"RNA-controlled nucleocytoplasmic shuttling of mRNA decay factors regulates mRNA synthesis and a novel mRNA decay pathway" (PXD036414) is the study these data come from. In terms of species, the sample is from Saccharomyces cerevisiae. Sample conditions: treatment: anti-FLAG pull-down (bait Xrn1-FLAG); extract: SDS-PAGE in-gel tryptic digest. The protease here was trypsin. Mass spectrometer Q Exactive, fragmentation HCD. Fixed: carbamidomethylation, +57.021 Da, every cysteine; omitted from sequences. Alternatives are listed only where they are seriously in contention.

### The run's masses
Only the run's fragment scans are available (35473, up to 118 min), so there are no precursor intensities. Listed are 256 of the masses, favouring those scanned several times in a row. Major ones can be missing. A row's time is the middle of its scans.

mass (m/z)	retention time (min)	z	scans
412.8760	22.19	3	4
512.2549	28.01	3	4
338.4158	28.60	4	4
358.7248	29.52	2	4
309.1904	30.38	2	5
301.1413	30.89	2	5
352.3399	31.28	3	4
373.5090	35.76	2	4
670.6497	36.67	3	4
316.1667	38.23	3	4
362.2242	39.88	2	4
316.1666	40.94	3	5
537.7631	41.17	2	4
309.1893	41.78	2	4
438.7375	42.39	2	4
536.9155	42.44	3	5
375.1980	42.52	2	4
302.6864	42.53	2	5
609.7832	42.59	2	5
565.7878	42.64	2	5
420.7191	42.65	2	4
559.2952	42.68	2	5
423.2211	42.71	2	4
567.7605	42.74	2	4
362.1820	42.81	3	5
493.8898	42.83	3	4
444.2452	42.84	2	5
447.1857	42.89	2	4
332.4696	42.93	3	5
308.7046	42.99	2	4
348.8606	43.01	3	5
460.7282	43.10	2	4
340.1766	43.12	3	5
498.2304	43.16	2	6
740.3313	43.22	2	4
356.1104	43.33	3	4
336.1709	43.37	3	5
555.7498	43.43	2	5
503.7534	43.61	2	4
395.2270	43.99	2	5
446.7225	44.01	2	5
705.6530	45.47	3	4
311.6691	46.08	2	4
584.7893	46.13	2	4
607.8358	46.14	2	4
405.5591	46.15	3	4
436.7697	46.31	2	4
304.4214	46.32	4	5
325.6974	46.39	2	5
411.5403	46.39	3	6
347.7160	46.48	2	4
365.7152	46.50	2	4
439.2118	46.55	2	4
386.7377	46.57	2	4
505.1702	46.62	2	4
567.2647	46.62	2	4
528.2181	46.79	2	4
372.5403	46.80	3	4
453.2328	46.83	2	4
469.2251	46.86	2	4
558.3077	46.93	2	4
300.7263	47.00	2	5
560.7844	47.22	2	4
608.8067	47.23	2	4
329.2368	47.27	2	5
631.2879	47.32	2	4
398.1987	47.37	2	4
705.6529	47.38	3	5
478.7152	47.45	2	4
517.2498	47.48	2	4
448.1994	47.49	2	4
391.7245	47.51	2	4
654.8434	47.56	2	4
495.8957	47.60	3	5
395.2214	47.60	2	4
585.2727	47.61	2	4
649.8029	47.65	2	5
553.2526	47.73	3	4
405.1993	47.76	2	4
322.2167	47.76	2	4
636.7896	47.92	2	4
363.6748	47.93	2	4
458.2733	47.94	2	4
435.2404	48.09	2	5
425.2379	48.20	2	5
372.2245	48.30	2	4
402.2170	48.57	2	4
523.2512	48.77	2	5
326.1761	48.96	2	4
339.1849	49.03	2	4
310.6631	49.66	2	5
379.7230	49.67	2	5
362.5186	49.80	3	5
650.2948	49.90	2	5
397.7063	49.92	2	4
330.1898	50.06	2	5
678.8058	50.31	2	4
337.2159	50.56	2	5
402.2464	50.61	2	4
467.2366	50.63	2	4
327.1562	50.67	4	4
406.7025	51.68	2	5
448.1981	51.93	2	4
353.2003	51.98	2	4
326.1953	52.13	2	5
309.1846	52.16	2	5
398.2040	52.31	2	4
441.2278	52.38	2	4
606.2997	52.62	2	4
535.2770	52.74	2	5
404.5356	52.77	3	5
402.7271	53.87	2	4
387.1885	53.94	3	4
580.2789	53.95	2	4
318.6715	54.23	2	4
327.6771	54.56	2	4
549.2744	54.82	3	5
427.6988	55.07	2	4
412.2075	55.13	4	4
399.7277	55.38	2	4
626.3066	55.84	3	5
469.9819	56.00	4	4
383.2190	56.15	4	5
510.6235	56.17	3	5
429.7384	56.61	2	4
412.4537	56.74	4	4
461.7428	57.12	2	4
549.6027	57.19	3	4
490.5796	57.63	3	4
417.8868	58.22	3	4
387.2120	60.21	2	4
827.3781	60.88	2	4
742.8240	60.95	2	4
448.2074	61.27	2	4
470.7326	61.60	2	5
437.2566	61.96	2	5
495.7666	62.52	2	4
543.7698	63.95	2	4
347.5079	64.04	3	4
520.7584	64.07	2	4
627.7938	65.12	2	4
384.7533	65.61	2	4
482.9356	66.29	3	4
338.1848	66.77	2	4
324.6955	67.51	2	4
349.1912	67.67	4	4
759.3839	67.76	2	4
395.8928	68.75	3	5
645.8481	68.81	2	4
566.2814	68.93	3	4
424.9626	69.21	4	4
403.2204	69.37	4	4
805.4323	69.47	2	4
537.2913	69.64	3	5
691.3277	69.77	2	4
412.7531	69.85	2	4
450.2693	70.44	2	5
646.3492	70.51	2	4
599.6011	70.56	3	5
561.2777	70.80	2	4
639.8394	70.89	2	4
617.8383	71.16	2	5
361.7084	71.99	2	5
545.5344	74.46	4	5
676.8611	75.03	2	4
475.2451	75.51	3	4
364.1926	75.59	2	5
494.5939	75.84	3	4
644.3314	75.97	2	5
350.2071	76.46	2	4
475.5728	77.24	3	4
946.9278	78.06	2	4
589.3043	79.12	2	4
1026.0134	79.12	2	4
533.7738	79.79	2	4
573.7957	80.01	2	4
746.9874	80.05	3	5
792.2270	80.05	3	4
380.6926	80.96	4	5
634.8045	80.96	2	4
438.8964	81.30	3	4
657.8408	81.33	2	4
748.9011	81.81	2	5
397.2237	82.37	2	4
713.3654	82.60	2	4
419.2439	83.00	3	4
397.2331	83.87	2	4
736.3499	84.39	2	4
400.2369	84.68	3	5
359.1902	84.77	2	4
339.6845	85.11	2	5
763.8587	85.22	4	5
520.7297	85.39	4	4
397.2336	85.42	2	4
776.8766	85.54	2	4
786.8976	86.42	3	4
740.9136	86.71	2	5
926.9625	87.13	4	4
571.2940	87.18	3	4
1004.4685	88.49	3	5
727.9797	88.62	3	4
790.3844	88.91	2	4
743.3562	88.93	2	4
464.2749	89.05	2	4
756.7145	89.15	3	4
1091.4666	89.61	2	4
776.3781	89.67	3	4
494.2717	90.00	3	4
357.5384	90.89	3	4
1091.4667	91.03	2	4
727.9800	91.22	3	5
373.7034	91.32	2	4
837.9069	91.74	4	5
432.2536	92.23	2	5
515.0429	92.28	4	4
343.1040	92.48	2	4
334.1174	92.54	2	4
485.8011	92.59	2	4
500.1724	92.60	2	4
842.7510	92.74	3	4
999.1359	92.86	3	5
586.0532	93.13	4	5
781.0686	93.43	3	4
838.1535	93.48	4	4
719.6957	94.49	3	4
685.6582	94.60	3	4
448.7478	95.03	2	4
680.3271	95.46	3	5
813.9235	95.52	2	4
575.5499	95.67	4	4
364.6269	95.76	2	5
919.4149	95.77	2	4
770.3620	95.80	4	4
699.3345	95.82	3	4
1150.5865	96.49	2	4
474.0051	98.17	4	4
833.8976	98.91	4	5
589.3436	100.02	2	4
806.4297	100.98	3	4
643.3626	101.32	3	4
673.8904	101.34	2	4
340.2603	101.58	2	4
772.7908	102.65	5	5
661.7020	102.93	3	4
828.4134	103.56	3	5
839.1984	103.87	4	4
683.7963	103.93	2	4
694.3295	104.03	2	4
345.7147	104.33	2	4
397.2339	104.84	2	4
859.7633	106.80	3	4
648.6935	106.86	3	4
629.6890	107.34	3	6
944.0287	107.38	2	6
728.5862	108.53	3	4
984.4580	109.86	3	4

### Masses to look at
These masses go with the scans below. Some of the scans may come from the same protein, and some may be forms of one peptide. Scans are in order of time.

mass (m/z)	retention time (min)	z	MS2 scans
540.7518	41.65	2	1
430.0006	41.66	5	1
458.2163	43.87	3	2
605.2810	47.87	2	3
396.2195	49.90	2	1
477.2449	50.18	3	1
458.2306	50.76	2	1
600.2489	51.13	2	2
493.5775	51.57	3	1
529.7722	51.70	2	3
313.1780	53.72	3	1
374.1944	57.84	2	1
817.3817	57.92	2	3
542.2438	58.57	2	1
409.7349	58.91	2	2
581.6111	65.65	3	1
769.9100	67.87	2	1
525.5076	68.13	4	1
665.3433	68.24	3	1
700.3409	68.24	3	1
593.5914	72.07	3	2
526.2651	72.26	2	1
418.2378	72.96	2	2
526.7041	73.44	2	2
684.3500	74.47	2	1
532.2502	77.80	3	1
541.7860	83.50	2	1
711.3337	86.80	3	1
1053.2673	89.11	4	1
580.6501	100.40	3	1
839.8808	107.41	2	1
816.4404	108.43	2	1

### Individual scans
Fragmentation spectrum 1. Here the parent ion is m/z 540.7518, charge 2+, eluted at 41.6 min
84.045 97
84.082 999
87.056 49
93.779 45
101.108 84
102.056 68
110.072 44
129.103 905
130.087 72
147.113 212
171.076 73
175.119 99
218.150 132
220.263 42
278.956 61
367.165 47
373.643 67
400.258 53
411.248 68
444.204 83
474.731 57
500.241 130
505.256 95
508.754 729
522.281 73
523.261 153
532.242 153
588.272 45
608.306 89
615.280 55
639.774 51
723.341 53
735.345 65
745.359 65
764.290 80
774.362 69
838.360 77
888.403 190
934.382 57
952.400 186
Call: KNDDGSM[Oxidation]VAK (confidence 99%)
From: Glutamate--tRNA ligase, cytoplasmic (GUS1, P46655)
Peaks accounted for:
* 84.082 = immonium K-NH3
* 87.056 = immonium N
* 101.108 = a1
* 129.103 = y1-H2O
* 130.087 = y1-NH3
* 147.113 = y1
* 218.150 = y2
* 373.643 = b7-H2O^2+
* 400.258 = y4-CH4SO
* 508.754 = precursor-CH4SO^2+
* 532.242 = precursor-NH3^2+
* 608.306 = y6
* 723.341 = y7
* 764.290 = b7
* 774.362 = y8-CH4SO
* 838.360 = y8
* 888.403 = y9-CH4SO
* 934.382 = b9
* 952.400 = y9

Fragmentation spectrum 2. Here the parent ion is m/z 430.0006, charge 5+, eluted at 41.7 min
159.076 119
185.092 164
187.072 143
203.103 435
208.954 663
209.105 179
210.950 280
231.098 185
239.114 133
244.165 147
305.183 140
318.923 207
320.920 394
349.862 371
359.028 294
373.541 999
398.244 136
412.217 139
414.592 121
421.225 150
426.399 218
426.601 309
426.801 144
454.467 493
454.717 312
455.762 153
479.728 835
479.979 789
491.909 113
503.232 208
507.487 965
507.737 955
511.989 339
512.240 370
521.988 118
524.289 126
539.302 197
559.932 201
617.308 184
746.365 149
Call: TETHGEEEDAHDKKPHASK (confidence 99%)
From: Ubiquitin carboxyl-terminal hydrolase 3 (UBP3, Q01477)
Peaks accounted for:
* 203.103 = a2
* 231.098 = b2
* 305.183 = y3
* 349.862 = y9^3+
* 373.541 = y10^3+
* 398.244 = y7^2+
* 426.399 = precursor-H2O^5+
* 426.601 = precursor-NH3^5+
* 426.801 = precursor-NH3^5+ isotope
* 455.762 = y8^2+
* 524.289 = y9^2+
* 539.302 = y5
* 559.932 = y15^3+
* 746.365 = y13^2+

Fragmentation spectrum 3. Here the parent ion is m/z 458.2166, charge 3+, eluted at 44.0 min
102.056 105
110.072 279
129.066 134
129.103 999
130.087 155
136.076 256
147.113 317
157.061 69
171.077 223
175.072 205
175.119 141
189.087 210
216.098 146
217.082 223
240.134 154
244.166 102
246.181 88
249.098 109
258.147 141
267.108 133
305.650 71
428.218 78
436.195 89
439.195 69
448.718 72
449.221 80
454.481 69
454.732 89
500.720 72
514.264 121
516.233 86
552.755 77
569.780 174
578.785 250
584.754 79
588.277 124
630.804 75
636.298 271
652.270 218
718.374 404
Call: TDETAHPTQSASK (confidence 99%)
From: Eukaryotic initiation factor 4F subunit p150 (TIF4631, P39935)
Peaks accounted for:
* 102.056 = immonium E
* 110.072 = immonium H
* 129.103 = y1-H2O
* 130.087 = y1-NH3
* 147.113 = y1
* 189.087 = a2
* 217.082 = b2
* 428.218 = y8^2+
* 439.195 = ETAH internal
* 454.732 = y9-H2O^2+
* 514.264 = y10^2+
* 569.780 = y11-H2O^2+
* 578.785 = y11^2+
* 636.298 = y12^2+
* 718.374 = y7

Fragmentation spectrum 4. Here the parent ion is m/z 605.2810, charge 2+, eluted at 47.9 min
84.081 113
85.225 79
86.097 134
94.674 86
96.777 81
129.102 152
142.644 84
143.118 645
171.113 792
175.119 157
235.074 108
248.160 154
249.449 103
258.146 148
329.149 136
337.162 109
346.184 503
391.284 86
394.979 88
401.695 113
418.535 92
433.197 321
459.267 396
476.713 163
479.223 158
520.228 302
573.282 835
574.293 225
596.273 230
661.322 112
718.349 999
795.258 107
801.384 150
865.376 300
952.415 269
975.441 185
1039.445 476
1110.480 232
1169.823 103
Call: VASSM[Oxidation]GSDIGNR (confidence 99%)
From: RNA-binding protein NAB6 (NAB6, Q03735)
Peaks accounted for:
* 86.097 = immonium L/I
* 143.118 = a2
* 171.113 = b2
* 175.119 = y1
* 235.074 = SM[Oxidation] internal
* 258.146 = b3
* 346.184 = y3
* 433.197 = y8^2+
* 459.267 = y4
* 476.713 = y9^2+
* 520.228 = y10^2+
* 573.282 = precursor-CH4SO^2+
* 574.293 = y5
* 596.273 = precursor-H2O^2+
* 661.322 = y6
* 718.349 = y7
* 801.384 = y8-CH4SO
* 865.376 = y8
* 952.415 = y9
* 1039.445 = y10
* 1110.480 = y11

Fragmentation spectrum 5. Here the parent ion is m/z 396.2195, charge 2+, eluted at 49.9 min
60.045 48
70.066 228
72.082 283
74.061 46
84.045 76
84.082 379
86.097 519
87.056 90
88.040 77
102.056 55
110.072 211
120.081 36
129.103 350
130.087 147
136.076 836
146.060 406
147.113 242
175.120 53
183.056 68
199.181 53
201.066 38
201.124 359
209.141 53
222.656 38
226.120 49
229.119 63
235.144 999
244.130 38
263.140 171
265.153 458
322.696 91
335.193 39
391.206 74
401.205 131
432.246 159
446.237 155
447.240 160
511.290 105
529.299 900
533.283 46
Call: YVPPSTK (confidence 98%)
From: Ubiquitin carboxyl-terminal hydrolase 3 (UBP3, Q01477)
Peaks accounted for:
* 60.045 = immonium S
* 70.066 = immonium P
* 72.082 = immonium V
* 74.061 = immonium T
* 84.082 = immonium K-NH3
* 129.103 = y1-H2O
* 130.087 = y1-NH3
* 136.076 = immonium Y
* 147.113 = y1
* 235.144 = a2
* 263.140 = b2
* 265.153 = y5^2+
* 335.193 = y3
* 432.246 = y4
* 511.290 = y5-H2O
* 529.299 = y5

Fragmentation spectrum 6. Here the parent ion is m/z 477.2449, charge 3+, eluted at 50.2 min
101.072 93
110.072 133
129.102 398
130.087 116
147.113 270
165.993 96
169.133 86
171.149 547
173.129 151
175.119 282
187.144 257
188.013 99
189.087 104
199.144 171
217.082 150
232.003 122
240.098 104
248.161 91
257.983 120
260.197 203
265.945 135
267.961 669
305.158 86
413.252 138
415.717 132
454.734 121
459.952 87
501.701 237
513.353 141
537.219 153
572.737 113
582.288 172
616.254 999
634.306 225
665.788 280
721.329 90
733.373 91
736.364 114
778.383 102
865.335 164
Call: ENKEVPVQEETK (confidence 90%)
From: Eukaryotic initiation factor 4F subunit p150 (TIF4631, P39935)
Peaks accounted for:
* 101.072 = immonium Q
* 129.102 = y1-H2O
* 130.087 = y1-NH3
* 147.113 = y1
* 248.161 = y2
* 415.717 = y7^2+
* 582.288 = b5-H2O
* 634.306 = y5
* 733.373 = y6

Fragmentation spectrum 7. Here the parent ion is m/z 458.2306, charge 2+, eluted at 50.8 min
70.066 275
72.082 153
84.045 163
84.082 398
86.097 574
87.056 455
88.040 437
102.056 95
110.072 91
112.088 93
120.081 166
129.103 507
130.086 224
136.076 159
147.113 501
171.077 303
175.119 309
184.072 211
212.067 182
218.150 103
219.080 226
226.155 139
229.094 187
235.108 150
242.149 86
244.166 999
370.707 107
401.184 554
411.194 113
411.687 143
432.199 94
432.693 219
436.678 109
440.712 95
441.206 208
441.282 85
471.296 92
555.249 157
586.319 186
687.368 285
Call: NNTDNLPK (confidence 99%)
From: U3 small nucleolar RNA-associated protein 4 (UTP4, Q06679)
Peaks accounted for:
* 70.066 = immonium P
* 84.082 = immonium K-NH3
* 86.097 = immonium L/I
* 87.056 = a1
* 88.040 = immonium D
* 129.103 = y1-H2O
* 130.086 = y1-NH3
* 147.113 = y1
* 212.067 = b2-NH3
* 226.155 = y2-H2O
* 229.094 = b2
* 244.166 = y2
* 471.296 = y4
* 586.319 = y5
* 687.368 = y6

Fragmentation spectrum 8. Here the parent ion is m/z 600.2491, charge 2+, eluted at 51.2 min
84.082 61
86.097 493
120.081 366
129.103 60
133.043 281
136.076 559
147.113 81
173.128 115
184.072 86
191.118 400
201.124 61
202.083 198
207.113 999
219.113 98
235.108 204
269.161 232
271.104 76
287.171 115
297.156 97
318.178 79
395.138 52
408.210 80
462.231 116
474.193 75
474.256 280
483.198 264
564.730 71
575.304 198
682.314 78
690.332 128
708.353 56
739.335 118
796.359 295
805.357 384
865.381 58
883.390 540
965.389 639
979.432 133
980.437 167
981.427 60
Call: AYCDDTPTEK (confidence 99%)
From: Glutamate--tRNA ligase, cytoplasmic (GUS1, P46655)
Peaks accounted for:
* 84.082 = immonium K-NH3
* 129.103 = y1-H2O
* 133.043 = immonium C(cam)
* 136.076 = immonium Y
* 147.113 = y1
* 207.113 = a2
* 235.108 = b2
* 395.138 = b3
* 474.193 = y8-H2O^2+
* 474.256 = y4
* 483.198 = y8^2+
* 564.730 = y9^2+
* 575.304 = y5
* 690.332 = y6
* 805.357 = y7
* 965.389 = y8
Probable co-eluting peptide: GGSISGGGYGSGGGK, charge 2, m/z 599.28; its peaks: b3 202.083, y4 318.178, y6 462.231, y8 682.314, y9 739.335, y10 796.359, y11 883.390

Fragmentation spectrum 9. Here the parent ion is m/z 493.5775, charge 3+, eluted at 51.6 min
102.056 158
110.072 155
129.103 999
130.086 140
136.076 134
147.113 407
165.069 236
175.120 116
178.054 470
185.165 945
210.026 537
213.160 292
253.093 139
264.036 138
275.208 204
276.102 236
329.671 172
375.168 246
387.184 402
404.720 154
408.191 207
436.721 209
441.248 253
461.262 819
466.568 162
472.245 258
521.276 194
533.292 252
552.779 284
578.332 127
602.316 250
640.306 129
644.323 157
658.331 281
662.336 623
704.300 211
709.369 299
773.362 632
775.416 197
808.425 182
Call: M[Oxidation]QVSQNLEEEKK (confidence 99%)
From: Chitin biosynthesis protein CHS5 (CHS5, Q12114)
Peaks accounted for:
* 102.056 = immonium E
* 129.103 = y1-H2O
* 130.086 = y1-NH3
* 147.113 = y1
* 275.208 = y2
* 276.102 = b2
* 375.168 = b3
* 387.184 = EEK internal
* 436.721 = y7-NH3^2+
* 472.245 = precursor-CH4SO^3+
* 533.292 = y4
* 552.779 = y9^2+
* 602.316 = y10^2+
* 640.306 = b6-CH4SO
* 644.323 = y5-H2O
* 662.336 = y5
* 704.300 = b6
* 775.416 = y6

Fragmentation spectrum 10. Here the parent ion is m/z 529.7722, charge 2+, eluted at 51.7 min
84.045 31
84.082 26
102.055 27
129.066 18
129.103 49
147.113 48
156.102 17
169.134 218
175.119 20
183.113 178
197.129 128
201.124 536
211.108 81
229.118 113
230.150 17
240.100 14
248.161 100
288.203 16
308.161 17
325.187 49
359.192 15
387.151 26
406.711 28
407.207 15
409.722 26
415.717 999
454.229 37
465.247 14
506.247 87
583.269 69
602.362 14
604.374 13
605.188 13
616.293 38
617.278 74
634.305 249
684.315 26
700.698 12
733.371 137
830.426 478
Relative to scan 6, this peptide measures about 371.18 Da lighter. Shared peaks include that scan's y1, y2, y5, y6 and y7^2+.
Call: EVPVQEETK (confidence 99%)
From: Eukaryotic initiation factor 4F subunit p150 (TIF4631, P39935)
Peaks accounted for:
* 84.045 = immonium E-H2O
* 84.082 = immonium K-NH3
* 102.055 = a1
* 129.103 = y1-H2O
* 147.113 = y1
* 169.134 = VP-CO internal
* 197.129 = VP internal
* 201.124 = a2
* 211.108 = b2-H2O
* 229.118 = b2
* 230.150 = y2-H2O
* 248.161 = y2
* 308.161 = b3-H2O
* 325.187 = PVQ internal
* 359.192 = y3-H2O
* 387.151 = QEE internal
* 406.711 = y7-H2O^2+
* 407.207 = y7-NH3^2+
* 415.717 = y7^2+
* 454.229 = PVQE internal
* 465.247 = y8^2+
* 506.247 = y4
* 583.269 = PVQEE internal
* 616.293 = y5-H2O
* 617.278 = y5-NH3
* 634.305 = y5
* 733.371 = y6
* 830.426 = y7

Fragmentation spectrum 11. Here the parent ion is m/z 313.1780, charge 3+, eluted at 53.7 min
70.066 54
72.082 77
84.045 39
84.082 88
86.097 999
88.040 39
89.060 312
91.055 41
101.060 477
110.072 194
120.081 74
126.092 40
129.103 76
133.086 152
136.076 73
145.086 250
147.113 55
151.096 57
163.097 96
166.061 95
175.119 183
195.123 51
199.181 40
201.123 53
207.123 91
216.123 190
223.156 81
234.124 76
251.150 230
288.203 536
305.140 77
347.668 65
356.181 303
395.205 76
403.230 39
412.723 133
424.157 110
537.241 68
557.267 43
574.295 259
Call: LLHGNDIR (confidence 99%)
From: U3 small nucleolar RNA-associated protein 4 (UTP4, Q06679)
Peaks accounted for:
* 86.097 = immonium L/I
* 88.040 = immonium D
* 110.072 = immonium H
* 175.119 = y1
* 199.181 = a2
* 223.156 = LH-CO internal
* 251.150 = LH internal
* 288.203 = y2
* 347.668 = y6-NH3^2+
* 356.181 = y6^2+
* 403.230 = y3
* 412.723 = y7^2+
* 424.157 = HGND internal
* 557.267 = y5-NH3
* 574.295 = y5

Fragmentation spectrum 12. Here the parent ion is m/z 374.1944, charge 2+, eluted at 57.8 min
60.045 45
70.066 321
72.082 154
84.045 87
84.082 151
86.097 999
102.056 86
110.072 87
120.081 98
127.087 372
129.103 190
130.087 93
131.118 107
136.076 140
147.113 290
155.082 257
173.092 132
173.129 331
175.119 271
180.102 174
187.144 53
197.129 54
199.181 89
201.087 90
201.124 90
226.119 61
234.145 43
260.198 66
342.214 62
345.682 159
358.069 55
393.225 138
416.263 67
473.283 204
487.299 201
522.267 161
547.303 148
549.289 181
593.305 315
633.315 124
Call: GPAEFAR (confidence 99%)
From: Pyruvate carboxylase 1 (PYC1, P11154)
Peaks accounted for:
* 70.066 = immonium P
* 84.045 = immonium E-H2O
* 102.056 = immonium E
* 120.081 = immonium F
* 127.087 = a2
* 155.082 = b2
* 175.119 = y1
* 226.119 = b3
* 345.682 = y6^2+
* 393.225 = y3
* 522.267 = y4
* 593.305 = y5

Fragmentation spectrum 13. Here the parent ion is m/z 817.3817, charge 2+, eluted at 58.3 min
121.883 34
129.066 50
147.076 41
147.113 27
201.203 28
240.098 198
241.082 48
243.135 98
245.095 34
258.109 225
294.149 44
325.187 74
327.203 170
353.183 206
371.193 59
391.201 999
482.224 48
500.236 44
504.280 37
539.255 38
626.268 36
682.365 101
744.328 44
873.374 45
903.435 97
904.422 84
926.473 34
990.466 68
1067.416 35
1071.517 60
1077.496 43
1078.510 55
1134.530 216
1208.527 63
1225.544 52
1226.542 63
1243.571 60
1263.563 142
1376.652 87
Call: EQLEGSSGNNNIPM[Oxidation]K (confidence 99%)
From: Eukaryotic initiation factor 4F subunit p150 (TIF4631, P39935)
Peaks accounted for:
* 147.113 = y1
* 240.098 = b2-H2O
* 241.082 = b2-NH3
* 243.135 = LE internal
* 245.095 = PM[Oxidation] internal
* 258.109 = b2
* 294.149 = y2
* 325.187 = NIP internal
* 327.203 = y3-CH4SO
* 353.183 = b3-H2O
* 371.193 = b3
* 391.201 = y3
* 482.224 = b4-H2O
* 500.236 = b4
* 504.280 = y4
* 539.255 = y10^2+
* 903.435 = y8
* 926.473 = y9-CH4SO
* 990.466 = y9
* 1077.496 = y10
* 1134.530 = y11
* 1225.544 = b12-H2O
* 1226.542 = b12-NH3
* 1243.571 = b12
* 1263.563 = y12
* 1376.652 = y13

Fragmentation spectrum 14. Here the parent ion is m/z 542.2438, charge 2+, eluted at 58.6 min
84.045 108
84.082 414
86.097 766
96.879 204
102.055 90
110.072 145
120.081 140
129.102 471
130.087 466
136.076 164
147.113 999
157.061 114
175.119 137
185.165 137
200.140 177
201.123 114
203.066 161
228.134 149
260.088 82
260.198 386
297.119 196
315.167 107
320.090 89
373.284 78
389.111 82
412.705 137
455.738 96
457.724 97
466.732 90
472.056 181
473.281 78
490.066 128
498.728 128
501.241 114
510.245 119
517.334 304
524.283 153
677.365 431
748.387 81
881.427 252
Call: SN[Deamidated]GM[Oxidation]CGSIIK (confidence 98%)
From: Glutamate--tRNA ligase, cytoplasmic (GUS1, P46655)
Peaks accounted for:
* 84.082 = immonium K-NH3
* 86.097 = immonium L/I
* 129.102 = y1-H2O
* 130.087 = y1-NH3
* 147.113 = y1
* 201.123 = SI internal
* 203.066 = b2
* 260.088 = b3
* 260.198 = y2
* 320.090 = N[Deamidated]GM[Oxidation] internal
* 373.284 = y3
* 389.111 = b4-H2O
* 412.705 = y7^2+
* 466.732 = y9-CH4SO^2+
* 498.728 = y9^2+
* 510.245 = precursor-CH4SO^2+
* 517.334 = y5
* 677.365 = y6
* 881.427 = y8

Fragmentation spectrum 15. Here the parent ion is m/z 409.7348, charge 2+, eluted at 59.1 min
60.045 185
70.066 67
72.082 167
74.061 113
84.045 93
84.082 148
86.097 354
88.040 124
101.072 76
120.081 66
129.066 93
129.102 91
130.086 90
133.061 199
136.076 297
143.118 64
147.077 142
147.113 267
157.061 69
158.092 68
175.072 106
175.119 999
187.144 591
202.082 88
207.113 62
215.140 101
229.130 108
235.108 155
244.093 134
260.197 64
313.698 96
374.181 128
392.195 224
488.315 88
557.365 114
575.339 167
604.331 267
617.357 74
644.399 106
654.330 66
Call: SSSPLLSK (confidence 75%); else SSSSLPLK (confidence 10%)
From: Ubiquitin carboxyl-terminal hydrolase 3 (UBP3, Q01477), if the peptide is right
Fragments explained for the first candidate:
* 60.045 = a1
* 70.066 = immonium P
* 84.082 = immonium K-NH3
* 86.097 = immonium L/I
* 129.102 = y1-H2O
* 130.086 = y1-NH3
* 147.077 = a2
* 147.113 = y1
* 157.061 = b2-H2O
* 175.072 = b2
* 244.093 = b3-H2O
* 313.698 = y6-H2O^2+
* 557.365 = y5
* 644.399 = y6

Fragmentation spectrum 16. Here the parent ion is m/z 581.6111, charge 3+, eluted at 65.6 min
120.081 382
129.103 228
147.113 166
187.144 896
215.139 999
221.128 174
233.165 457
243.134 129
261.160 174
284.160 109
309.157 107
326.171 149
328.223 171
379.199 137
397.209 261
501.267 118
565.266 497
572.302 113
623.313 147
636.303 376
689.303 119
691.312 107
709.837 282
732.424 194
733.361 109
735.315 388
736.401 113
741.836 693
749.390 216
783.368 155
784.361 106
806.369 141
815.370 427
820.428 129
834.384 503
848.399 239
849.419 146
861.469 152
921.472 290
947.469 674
Call: IFTEEM[Oxidation]KN[Deamidated]GTEEGLK (confidence 85%)
From: Glutamate--tRNA ligase, cytoplasmic (GUS1, P46655)
Peaks accounted for:
* 120.081 = immonium F
* 129.103 = y1-H2O
* 147.113 = y1
* 233.165 = a2
* 261.160 = b2
* 691.312 = y12^2+
* 709.837 = y13-CH4SO^2+
* 741.836 = y13^2+
* 783.368 = y14-CH4SO^2+
* 806.369 = y14-H2O^2+
* 815.370 = y14^2+
* 848.399 = y8

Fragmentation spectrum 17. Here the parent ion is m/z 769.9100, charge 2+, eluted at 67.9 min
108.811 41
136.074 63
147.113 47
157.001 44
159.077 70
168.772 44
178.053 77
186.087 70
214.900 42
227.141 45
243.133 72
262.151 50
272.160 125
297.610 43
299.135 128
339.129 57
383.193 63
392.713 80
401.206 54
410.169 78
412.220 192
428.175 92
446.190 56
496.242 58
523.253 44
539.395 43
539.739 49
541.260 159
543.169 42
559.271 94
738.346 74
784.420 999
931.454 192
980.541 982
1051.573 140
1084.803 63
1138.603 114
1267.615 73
Call: SAIESAPVPPSEQVK (confidence 99%)
From: Eukaryotic initiation factor 4F subunit p150 (TIF4631, P39935)
Peaks accounted for:
* 147.113 = y1
* 159.077 = b2
* 243.133 = IE internal
* 272.160 = b3
* 383.193 = b4-H2O
* 392.713 = y7^2+
* 401.206 = b4
* 541.260 = b6-H2O
* 559.271 = b6
* 784.420 = y7
* 980.541 = y9
* 1051.573 = y10
* 1138.603 = y11

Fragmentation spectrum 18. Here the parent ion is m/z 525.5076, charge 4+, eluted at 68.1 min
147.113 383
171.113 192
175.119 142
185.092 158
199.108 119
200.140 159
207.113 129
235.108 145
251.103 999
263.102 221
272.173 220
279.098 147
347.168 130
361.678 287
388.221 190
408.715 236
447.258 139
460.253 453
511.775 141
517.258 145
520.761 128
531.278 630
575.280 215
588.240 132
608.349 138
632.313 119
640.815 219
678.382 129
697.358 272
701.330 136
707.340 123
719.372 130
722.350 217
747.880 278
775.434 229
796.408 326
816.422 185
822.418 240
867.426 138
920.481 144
Call: DYQTPTIEEHSTHLSNVK (confidence 90%)
From: RNA-binding protein NAB6 (NAB6, Q03735)
Peaks accounted for:
* 147.113 = y1
* 171.113 = TP-CO internal
* 199.108 = TP internal
* 251.103 = a2
* 279.098 = b2
* 447.258 = y4
* 511.775 = y9^2+
* 531.278 = y14^3+
* 640.815 = y11^2+
* 697.358 = y12^2+
* 707.340 = PTIEEH internal
* 747.880 = y13^2+
* 796.408 = y14^2+

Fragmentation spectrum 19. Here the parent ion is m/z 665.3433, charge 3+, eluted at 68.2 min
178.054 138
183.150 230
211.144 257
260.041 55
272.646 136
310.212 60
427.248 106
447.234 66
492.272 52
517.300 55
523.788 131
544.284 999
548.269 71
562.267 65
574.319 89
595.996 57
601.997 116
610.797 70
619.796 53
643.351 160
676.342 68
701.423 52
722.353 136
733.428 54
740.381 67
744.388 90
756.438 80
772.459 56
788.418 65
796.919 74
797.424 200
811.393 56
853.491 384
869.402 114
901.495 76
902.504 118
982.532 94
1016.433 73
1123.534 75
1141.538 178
Call: EDDKPKEEVAPLVPSANR (confidence 90%)
From: Eukaryotic initiation factor 4F subunit p150 (TIF4631, P39935)
Peaks accounted for:
* 183.150 = PL-CO internal
* 211.144 = PL internal
* 272.646 = y5^2+
* 310.212 = PLV internal
* 427.248 = y8^2+
* 447.234 = y4
* 544.284 = y5
* 562.267 = b10-H2O^2+
* 610.797 = b11-H2O^2+
* 619.796 = b11^2+
* 643.351 = y6
* 676.342 = b12^2+
* 756.438 = y7
* 853.491 = y8
* 1123.534 = b10-H2O
* 1141.538 = b10

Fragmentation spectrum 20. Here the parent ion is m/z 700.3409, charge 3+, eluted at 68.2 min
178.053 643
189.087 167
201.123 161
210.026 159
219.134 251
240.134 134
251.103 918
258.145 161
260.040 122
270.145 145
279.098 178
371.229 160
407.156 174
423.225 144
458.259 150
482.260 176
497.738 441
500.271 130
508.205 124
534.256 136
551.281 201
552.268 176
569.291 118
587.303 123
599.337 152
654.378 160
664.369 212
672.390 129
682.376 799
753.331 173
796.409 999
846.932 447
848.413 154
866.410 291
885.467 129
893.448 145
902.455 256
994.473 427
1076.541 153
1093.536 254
Call: DYQTPTIEEHSTHLSNVK (confidence 60%)
From: RNA-binding protein NAB6 (NAB6, Q03735), if the peptide is right
Peaks accounted for:
* 251.103 = a2
* 279.098 = b2
* 407.156 = b3
* 508.205 = b4
* 796.409 = y14^2+
* 846.932 = y15^2+
* 902.455 = y16-NH3^2+

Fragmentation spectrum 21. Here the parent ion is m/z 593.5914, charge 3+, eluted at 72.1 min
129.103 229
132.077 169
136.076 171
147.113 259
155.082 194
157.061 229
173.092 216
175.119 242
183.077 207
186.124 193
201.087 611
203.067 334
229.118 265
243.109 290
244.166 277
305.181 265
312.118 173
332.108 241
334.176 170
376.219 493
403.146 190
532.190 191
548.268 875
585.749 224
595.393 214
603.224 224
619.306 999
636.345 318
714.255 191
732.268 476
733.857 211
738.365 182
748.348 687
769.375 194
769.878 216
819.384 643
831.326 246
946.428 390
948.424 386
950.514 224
Call: SDEAEAEVEAEAGDAGTK (confidence 99%)
From: Eukaryotic initiation factor 4F subunit p150 (TIF4631, P39935)
Peaks accounted for:
* 129.103 = y1-H2O
* 147.113 = y1
* 173.092 = EA-CO internal
* 183.077 = EA-H2O internal
* 201.087 = EA internal
* 203.067 = b2
* 229.118 = EV internal
* 305.181 = y3
* 332.108 = b3
* 376.219 = y4
* 403.146 = b4
* 532.190 = b5
* 548.268 = y6
* 603.224 = b6
* 619.306 = y7
* 714.255 = b7-H2O
* 732.268 = b7
* 748.348 = y8
* 819.384 = y9
* 948.424 = y10

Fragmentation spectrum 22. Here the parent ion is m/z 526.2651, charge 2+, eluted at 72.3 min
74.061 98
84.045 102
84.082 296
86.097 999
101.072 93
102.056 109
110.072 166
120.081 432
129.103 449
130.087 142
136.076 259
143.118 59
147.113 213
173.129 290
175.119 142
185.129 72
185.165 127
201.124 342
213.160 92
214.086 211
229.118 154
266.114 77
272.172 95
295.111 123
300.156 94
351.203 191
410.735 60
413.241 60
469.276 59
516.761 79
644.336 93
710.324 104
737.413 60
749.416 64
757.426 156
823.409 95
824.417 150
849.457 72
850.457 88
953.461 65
Call: FM[Oxidation]LATEPAR (confidence 90%)
From: Chromatin structure-remodeling complex subunit RSC7 (NPL6, P32832)
Peaks accounted for:
* 74.061 = immonium T
* 84.045 = immonium E-H2O
* 86.097 = immonium L/I
* 102.056 = immonium E
* 120.081 = immonium F
* 175.119 = y1
* 295.111 = b2
* 644.336 = y6
* 757.426 = y7

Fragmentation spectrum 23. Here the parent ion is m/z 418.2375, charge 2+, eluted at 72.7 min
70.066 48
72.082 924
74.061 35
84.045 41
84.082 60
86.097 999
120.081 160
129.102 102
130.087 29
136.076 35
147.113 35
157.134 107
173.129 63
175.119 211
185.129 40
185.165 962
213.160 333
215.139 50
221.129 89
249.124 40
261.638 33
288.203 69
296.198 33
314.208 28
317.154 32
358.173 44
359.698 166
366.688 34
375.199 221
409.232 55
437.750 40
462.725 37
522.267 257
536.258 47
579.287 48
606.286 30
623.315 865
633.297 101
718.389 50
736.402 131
Call: VLTFAER (confidence 99%)
From: Eukaryotic initiation factor 4F subunit p150 (TIF4631, P39935)
Peaks accounted for:
* 72.082 = immonium V
* 74.061 = immonium T
* 84.045 = immonium E-H2O
* 86.097 = immonium L/I
* 120.081 = immonium F
* 175.119 = y1
* 185.165 = a2
* 213.160 = b2
* 215.139 = LT internal
* 221.129 = TF-CO internal
* 249.124 = TF internal
* 261.638 = y4^2+
* 296.198 = b3-H2O
* 314.208 = b3
* 358.173 = y3-NH3
* 359.698 = y6-H2O^2+
* 375.199 = y3
* 409.232 = precursor-H2O^2+
* 522.267 = y4
* 606.286 = y5-NH3
* 623.315 = y5
* 718.389 = y6-H2O
* 736.402 = y6

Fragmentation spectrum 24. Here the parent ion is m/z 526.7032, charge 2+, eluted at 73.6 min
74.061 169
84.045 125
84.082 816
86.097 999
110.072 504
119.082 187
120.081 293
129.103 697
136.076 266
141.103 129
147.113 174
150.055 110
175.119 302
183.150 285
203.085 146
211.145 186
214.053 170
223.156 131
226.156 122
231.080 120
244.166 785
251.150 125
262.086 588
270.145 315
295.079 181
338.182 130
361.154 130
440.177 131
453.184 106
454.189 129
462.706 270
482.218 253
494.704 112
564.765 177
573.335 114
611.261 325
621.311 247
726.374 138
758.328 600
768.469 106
Call: M[Oxidation]M[Oxidation]FECFR (confidence 99%)
From: Eukaryotic initiation factor 4F subunit p150 (TIF4631, P39935) (or a close relative)
Peaks accounted for:
* 84.045 = immonium E-H2O
* 120.081 = immonium F
* 175.119 = y1
* 231.080 = b2-CH4SO
* 295.079 = b2
* 453.184 = y6^2+
* 482.218 = y3
* 494.704 = precursor-CH4SO^2+
* 611.261 = y4
* 758.328 = y5

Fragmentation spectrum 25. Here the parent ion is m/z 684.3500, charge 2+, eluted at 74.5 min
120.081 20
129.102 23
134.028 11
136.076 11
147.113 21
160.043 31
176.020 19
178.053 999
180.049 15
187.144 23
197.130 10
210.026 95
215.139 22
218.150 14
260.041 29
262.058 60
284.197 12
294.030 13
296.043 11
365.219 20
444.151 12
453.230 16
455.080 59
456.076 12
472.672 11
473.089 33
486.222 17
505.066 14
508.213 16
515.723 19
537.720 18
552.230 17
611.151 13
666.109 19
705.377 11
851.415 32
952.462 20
Call: ETSASNALGLYNK (confidence 60%)
From: Cullin-8 (RTT101, P47050), if the peptide is right
Peaks accounted for:
* 129.102 = y1-H2O
* 136.076 = immonium Y
* 147.113 = y1

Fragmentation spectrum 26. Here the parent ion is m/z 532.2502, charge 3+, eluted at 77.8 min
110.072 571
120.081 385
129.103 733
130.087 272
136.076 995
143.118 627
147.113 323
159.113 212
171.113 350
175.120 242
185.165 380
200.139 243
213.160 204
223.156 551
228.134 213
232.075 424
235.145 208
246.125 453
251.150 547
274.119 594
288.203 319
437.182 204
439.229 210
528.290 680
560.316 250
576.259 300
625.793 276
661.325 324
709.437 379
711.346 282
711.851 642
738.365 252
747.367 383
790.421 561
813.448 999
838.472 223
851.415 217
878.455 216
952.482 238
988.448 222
Call: ACIVYTWDHQSSK (confidence 90%)
From: Protein SLA2 (SLA2, P33338)
Peaks accounted for:
* 110.072 = immonium H
* 129.103 = y1-H2O
* 130.087 = y1-NH3
* 136.076 = immonium Y
* 147.113 = y1
* 232.075 = b2
* 576.259 = y9^2+
* 625.793 = y10^2+
* 988.448 = y8

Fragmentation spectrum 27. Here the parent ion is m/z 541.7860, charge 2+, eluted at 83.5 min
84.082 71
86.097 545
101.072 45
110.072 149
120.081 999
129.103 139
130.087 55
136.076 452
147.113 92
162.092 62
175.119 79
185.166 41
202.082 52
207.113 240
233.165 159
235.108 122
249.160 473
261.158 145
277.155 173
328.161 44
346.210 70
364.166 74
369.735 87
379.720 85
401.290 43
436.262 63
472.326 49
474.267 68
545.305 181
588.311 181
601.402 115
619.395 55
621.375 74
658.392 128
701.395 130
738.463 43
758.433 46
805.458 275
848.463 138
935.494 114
Call: FSFINNVNK (confidence 99%)
From: Ubiquitin carboxyl-terminal hydrolase 3 (UBP3, Q01477)
Peaks accounted for:
* 84.082 = immonium K-NH3
* 86.097 = immonium L/I
* 120.081 = immonium F
* 129.103 = y1-H2O
* 130.087 = y1-NH3
* 147.113 = y1
* 207.113 = a2
* 235.108 = b2
* 261.158 = y2
* 328.161 = NNV internal
* 364.166 = b3-H2O
* 474.267 = y4
* 588.311 = y5
* 701.395 = y6
* 848.463 = y7
* 935.494 = y8
Probable co-eluting peptide: YLFIAQAQK, charge 2, m/z 541.31; its peaks: b2 277.155, y3 346.210, y5 545.305, y6 658.392, y7 805.458

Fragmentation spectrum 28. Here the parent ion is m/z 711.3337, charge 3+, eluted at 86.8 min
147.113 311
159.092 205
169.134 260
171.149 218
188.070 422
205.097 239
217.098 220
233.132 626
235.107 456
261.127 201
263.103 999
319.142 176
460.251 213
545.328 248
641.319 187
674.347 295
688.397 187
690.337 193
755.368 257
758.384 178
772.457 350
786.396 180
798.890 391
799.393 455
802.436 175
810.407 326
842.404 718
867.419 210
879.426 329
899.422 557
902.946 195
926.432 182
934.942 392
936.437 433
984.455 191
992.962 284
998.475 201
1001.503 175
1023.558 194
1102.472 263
Call: FDANSSDINM[Oxidation]AFKEEGALR at M+1 (confidence 90%)
From: Importin beta SMX1 (SXM1, Q04175)
Peaks accounted for:
* 235.107 = a2
* 263.103 = b2
* 641.319 = y11^2+
* 674.347 = y6
* 755.368 = y13^2+
* 798.890 = y14^2+
* 799.393 = y14^2+ isotope
* 802.436 = y7
* 810.407 = y15-CH4SO^2+
* 842.404 = y15^2+
* 899.422 = y16^2+
* 902.946 = y17-CH4SO^2+
* 926.432 = y17-NH3^2+
* 934.942 = y17^2+

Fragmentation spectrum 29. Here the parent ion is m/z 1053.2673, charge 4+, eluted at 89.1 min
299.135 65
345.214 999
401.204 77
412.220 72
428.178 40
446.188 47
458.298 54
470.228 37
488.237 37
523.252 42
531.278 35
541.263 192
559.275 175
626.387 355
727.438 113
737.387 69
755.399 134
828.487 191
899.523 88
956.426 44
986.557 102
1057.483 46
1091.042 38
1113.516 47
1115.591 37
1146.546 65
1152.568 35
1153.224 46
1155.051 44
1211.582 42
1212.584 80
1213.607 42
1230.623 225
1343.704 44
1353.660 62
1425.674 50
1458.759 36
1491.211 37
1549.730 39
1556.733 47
Call: SAIESAPVPPSEQVKEETEVAETEQSNIDESATTPAIPTK (confidence 90%)
From: Eukaryotic initiation factor 4F subunit p150 (TIF4631, P39935)
Peaks accounted for:
* 345.214 = y3
* 401.204 = b4
* 446.188 = TEQS internal
* 458.298 = y4
* 470.228 = b5-H2O
* 488.237 = b5
* 531.278 = a6
* 541.263 = b6-H2O
* 559.275 = b6
* 626.387 = y6
* 727.438 = y7
* 737.387 = b8-H2O
* 755.399 = b8
* 828.487 = y8
* 899.523 = y9
* 986.557 = y10
* 1115.591 = y11
* 1152.568 = y32^3+
* 1213.607 = y12-NH3
* 1230.623 = y12
* 1343.704 = y13
* 1425.674 = b27-NH3^2+

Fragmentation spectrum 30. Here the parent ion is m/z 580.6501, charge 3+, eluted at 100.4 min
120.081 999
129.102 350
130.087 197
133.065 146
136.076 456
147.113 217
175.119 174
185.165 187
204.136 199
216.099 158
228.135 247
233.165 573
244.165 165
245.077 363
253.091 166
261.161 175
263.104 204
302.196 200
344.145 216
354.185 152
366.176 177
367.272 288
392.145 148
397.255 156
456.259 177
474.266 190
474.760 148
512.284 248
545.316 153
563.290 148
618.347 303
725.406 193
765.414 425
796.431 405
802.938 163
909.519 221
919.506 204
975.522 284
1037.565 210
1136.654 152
Call: LFDEVVQLANVDHLK (confidence 99%)
From: Cullin-8 (RTT101, P47050)
Peaks accounted for:
* 120.081 = immonium F
* 129.102 = y1-H2O
* 130.087 = y1-NH3
* 147.113 = y1
* 228.135 = VQ internal
* 233.165 = a2
* 245.077 = DE internal
* 261.161 = b2
* 263.104 = FD internal
* 344.145 = DEV internal
* 366.176 = DHL internal
* 392.145 = FDE internal
* 397.255 = y3
* 512.284 = y4
* 618.347 = y11^2+
* 725.406 = y6
* 796.431 = y7
* 909.519 = y8
* 1037.565 = y9
* 1136.654 = y10

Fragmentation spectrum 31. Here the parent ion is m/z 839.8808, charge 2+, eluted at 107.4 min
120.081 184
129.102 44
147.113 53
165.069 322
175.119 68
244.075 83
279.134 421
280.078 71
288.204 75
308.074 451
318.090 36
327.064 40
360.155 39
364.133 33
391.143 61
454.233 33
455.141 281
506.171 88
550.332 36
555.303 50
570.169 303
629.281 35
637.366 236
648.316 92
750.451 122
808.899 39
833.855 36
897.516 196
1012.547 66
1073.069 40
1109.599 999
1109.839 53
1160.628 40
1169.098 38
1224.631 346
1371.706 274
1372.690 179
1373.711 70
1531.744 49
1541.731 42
Call: M[Oxidation]CFDPDFISYVLR (confidence 90%)
From: Ubiquitin carboxyl-terminal hydrolase 3 (UBP3, Q01477)
Peaks accounted for:
* 120.081 = immonium F
* 175.119 = y1
* 244.075 = b2-CH4SO
* 280.078 = a2
* 288.204 = y2
* 308.074 = b2
* 360.155 = FDP internal
* 391.143 = b3-CH4SO
* 455.141 = b3
* 506.171 = b4-CH4SO
* 550.332 = y4
* 555.303 = y9^2+
* 570.169 = b4
* 637.366 = y5
* 750.451 = y6
* 897.516 = y7
* 1012.547 = y8
* 1109.599 = y9
* 1224.631 = y10
* 1371.706 = y11

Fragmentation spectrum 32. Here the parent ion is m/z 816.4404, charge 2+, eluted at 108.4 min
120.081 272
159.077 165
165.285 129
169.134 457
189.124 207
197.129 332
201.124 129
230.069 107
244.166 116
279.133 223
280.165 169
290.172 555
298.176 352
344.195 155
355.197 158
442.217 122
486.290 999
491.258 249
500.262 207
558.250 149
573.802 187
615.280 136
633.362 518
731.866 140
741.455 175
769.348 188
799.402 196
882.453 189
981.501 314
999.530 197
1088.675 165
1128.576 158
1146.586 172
Call: no confident match

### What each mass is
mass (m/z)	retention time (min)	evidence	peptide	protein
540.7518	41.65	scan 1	KNDDGSM[Oxidation]VAK	GUS1
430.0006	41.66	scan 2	TETHGEEEDAHDKKPHASK	UBP3
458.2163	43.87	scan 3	TDETAHPTQSASK	TIF4631
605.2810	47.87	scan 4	VASSM[Oxidation]GSDIGNR	NAB6
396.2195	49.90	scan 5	YVPPSTK	UBP3
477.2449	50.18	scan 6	ENKEVPVQEETK	TIF4631
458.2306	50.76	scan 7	NNTDNLPK	UTP4
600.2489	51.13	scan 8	AYCDDTPTEK	GUS1
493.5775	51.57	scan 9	M[Oxidation]QVSQNLEEEKK	CHS5
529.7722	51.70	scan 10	EVPVQEETK	TIF4631
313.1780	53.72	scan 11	LLHGNDIR	UTP4
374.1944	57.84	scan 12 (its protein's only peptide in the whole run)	GPAEFAR	PYC1 (rests on one peptide)
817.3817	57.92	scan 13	EQLEGSSGNNNIPM[Oxidation]K	TIF4631
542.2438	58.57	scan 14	SN[Deamidated]GM[Oxidation]CGSIIK	GUS1
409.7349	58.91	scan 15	SSSPLLSK (uncertain)	UBP3, if the peptide is right
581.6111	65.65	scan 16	IFTEEM[Oxidation]KN[Deamidated]GTEEGLK	GUS1
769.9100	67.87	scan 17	SAIESAPVPPSEQVK	TIF4631
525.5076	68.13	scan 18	DYQTPTIEEHSTHLSNVK	NAB6
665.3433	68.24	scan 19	EDDKPKEEVAPLVPSANR	TIF4631
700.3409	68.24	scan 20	DYQTPTIEEHSTHLSNVK (uncertain)	NAB6, if the peptide is right
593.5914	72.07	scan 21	SDEAEAEVEAEAGDAGTK	TIF4631
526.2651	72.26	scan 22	FM[Oxidation]LATEPAR	NPL6
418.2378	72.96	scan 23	VLTFAER	TIF4631
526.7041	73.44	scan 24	M[Oxidation]M[Oxidation]FECFR	TIF4631 (or a close relative)
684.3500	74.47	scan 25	ETSASNALGLYNK (uncertain)	RTT101, if the peptide is right
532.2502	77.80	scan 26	ACIVYTWDHQSSK	SLA2
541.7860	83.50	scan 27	FSFINNVNK	UBP3
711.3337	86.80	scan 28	FDANSSDINM[Oxidation]AFKEEGALR at M+1	SXM1
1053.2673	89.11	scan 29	SAIESAPVPPSEQVKEETEVAETEQSNIDESATTPAIPTK	TIF4631
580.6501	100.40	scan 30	LFDEVVQLANVDHLK	RTT101
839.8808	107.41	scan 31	M[Oxidation]CFDPDFISYVLR	UBP3
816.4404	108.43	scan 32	unknown	-

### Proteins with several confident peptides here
- Scans 1, 8, 14 and 16: 4 peptides of Glutamate--tRNA ligase, cytoplasmic (GUS1, P46655). These scans cover residues 130-139, 293-302, 326-340 and 586-595 of its 708 residues.
- Scans 2, 5, 27 and 31: 4 peptides of Ubiquitin carboxyl-terminal hydrolase 3 (UBP3, Q01477). These scans cover residues 267-285, 414-420, 432-444 and 785-793 of its 912 residues. Scan 15 may belong here too.
- Scans 3, 6, 10, 13, 17, 19, 21, 23, 24 and 29: 10 peptides of Eukaryotic initiation factor 4F subunit p150 (TIF4631, P39935). These scans cover residues 2-14, 226-240, 297-303, 321-390, 561-578 and 763-769 of its 952 residues. 1 of the peptides could also come from a close relative.
- Scans 4 and 18: 2 peptides of RNA-binding protein NAB6 (NAB6, Q03735). These scans cover residues 547-564 and 642-653 of its 1134 residues. Scan 20 may belong here too.
- Scans 7 and 11: 2 peptides of U3 small nucleolar RNA-associated protein 4 (UTP4, Q06679). These scans cover residues 327-334 and 617-624 of its 776 residues.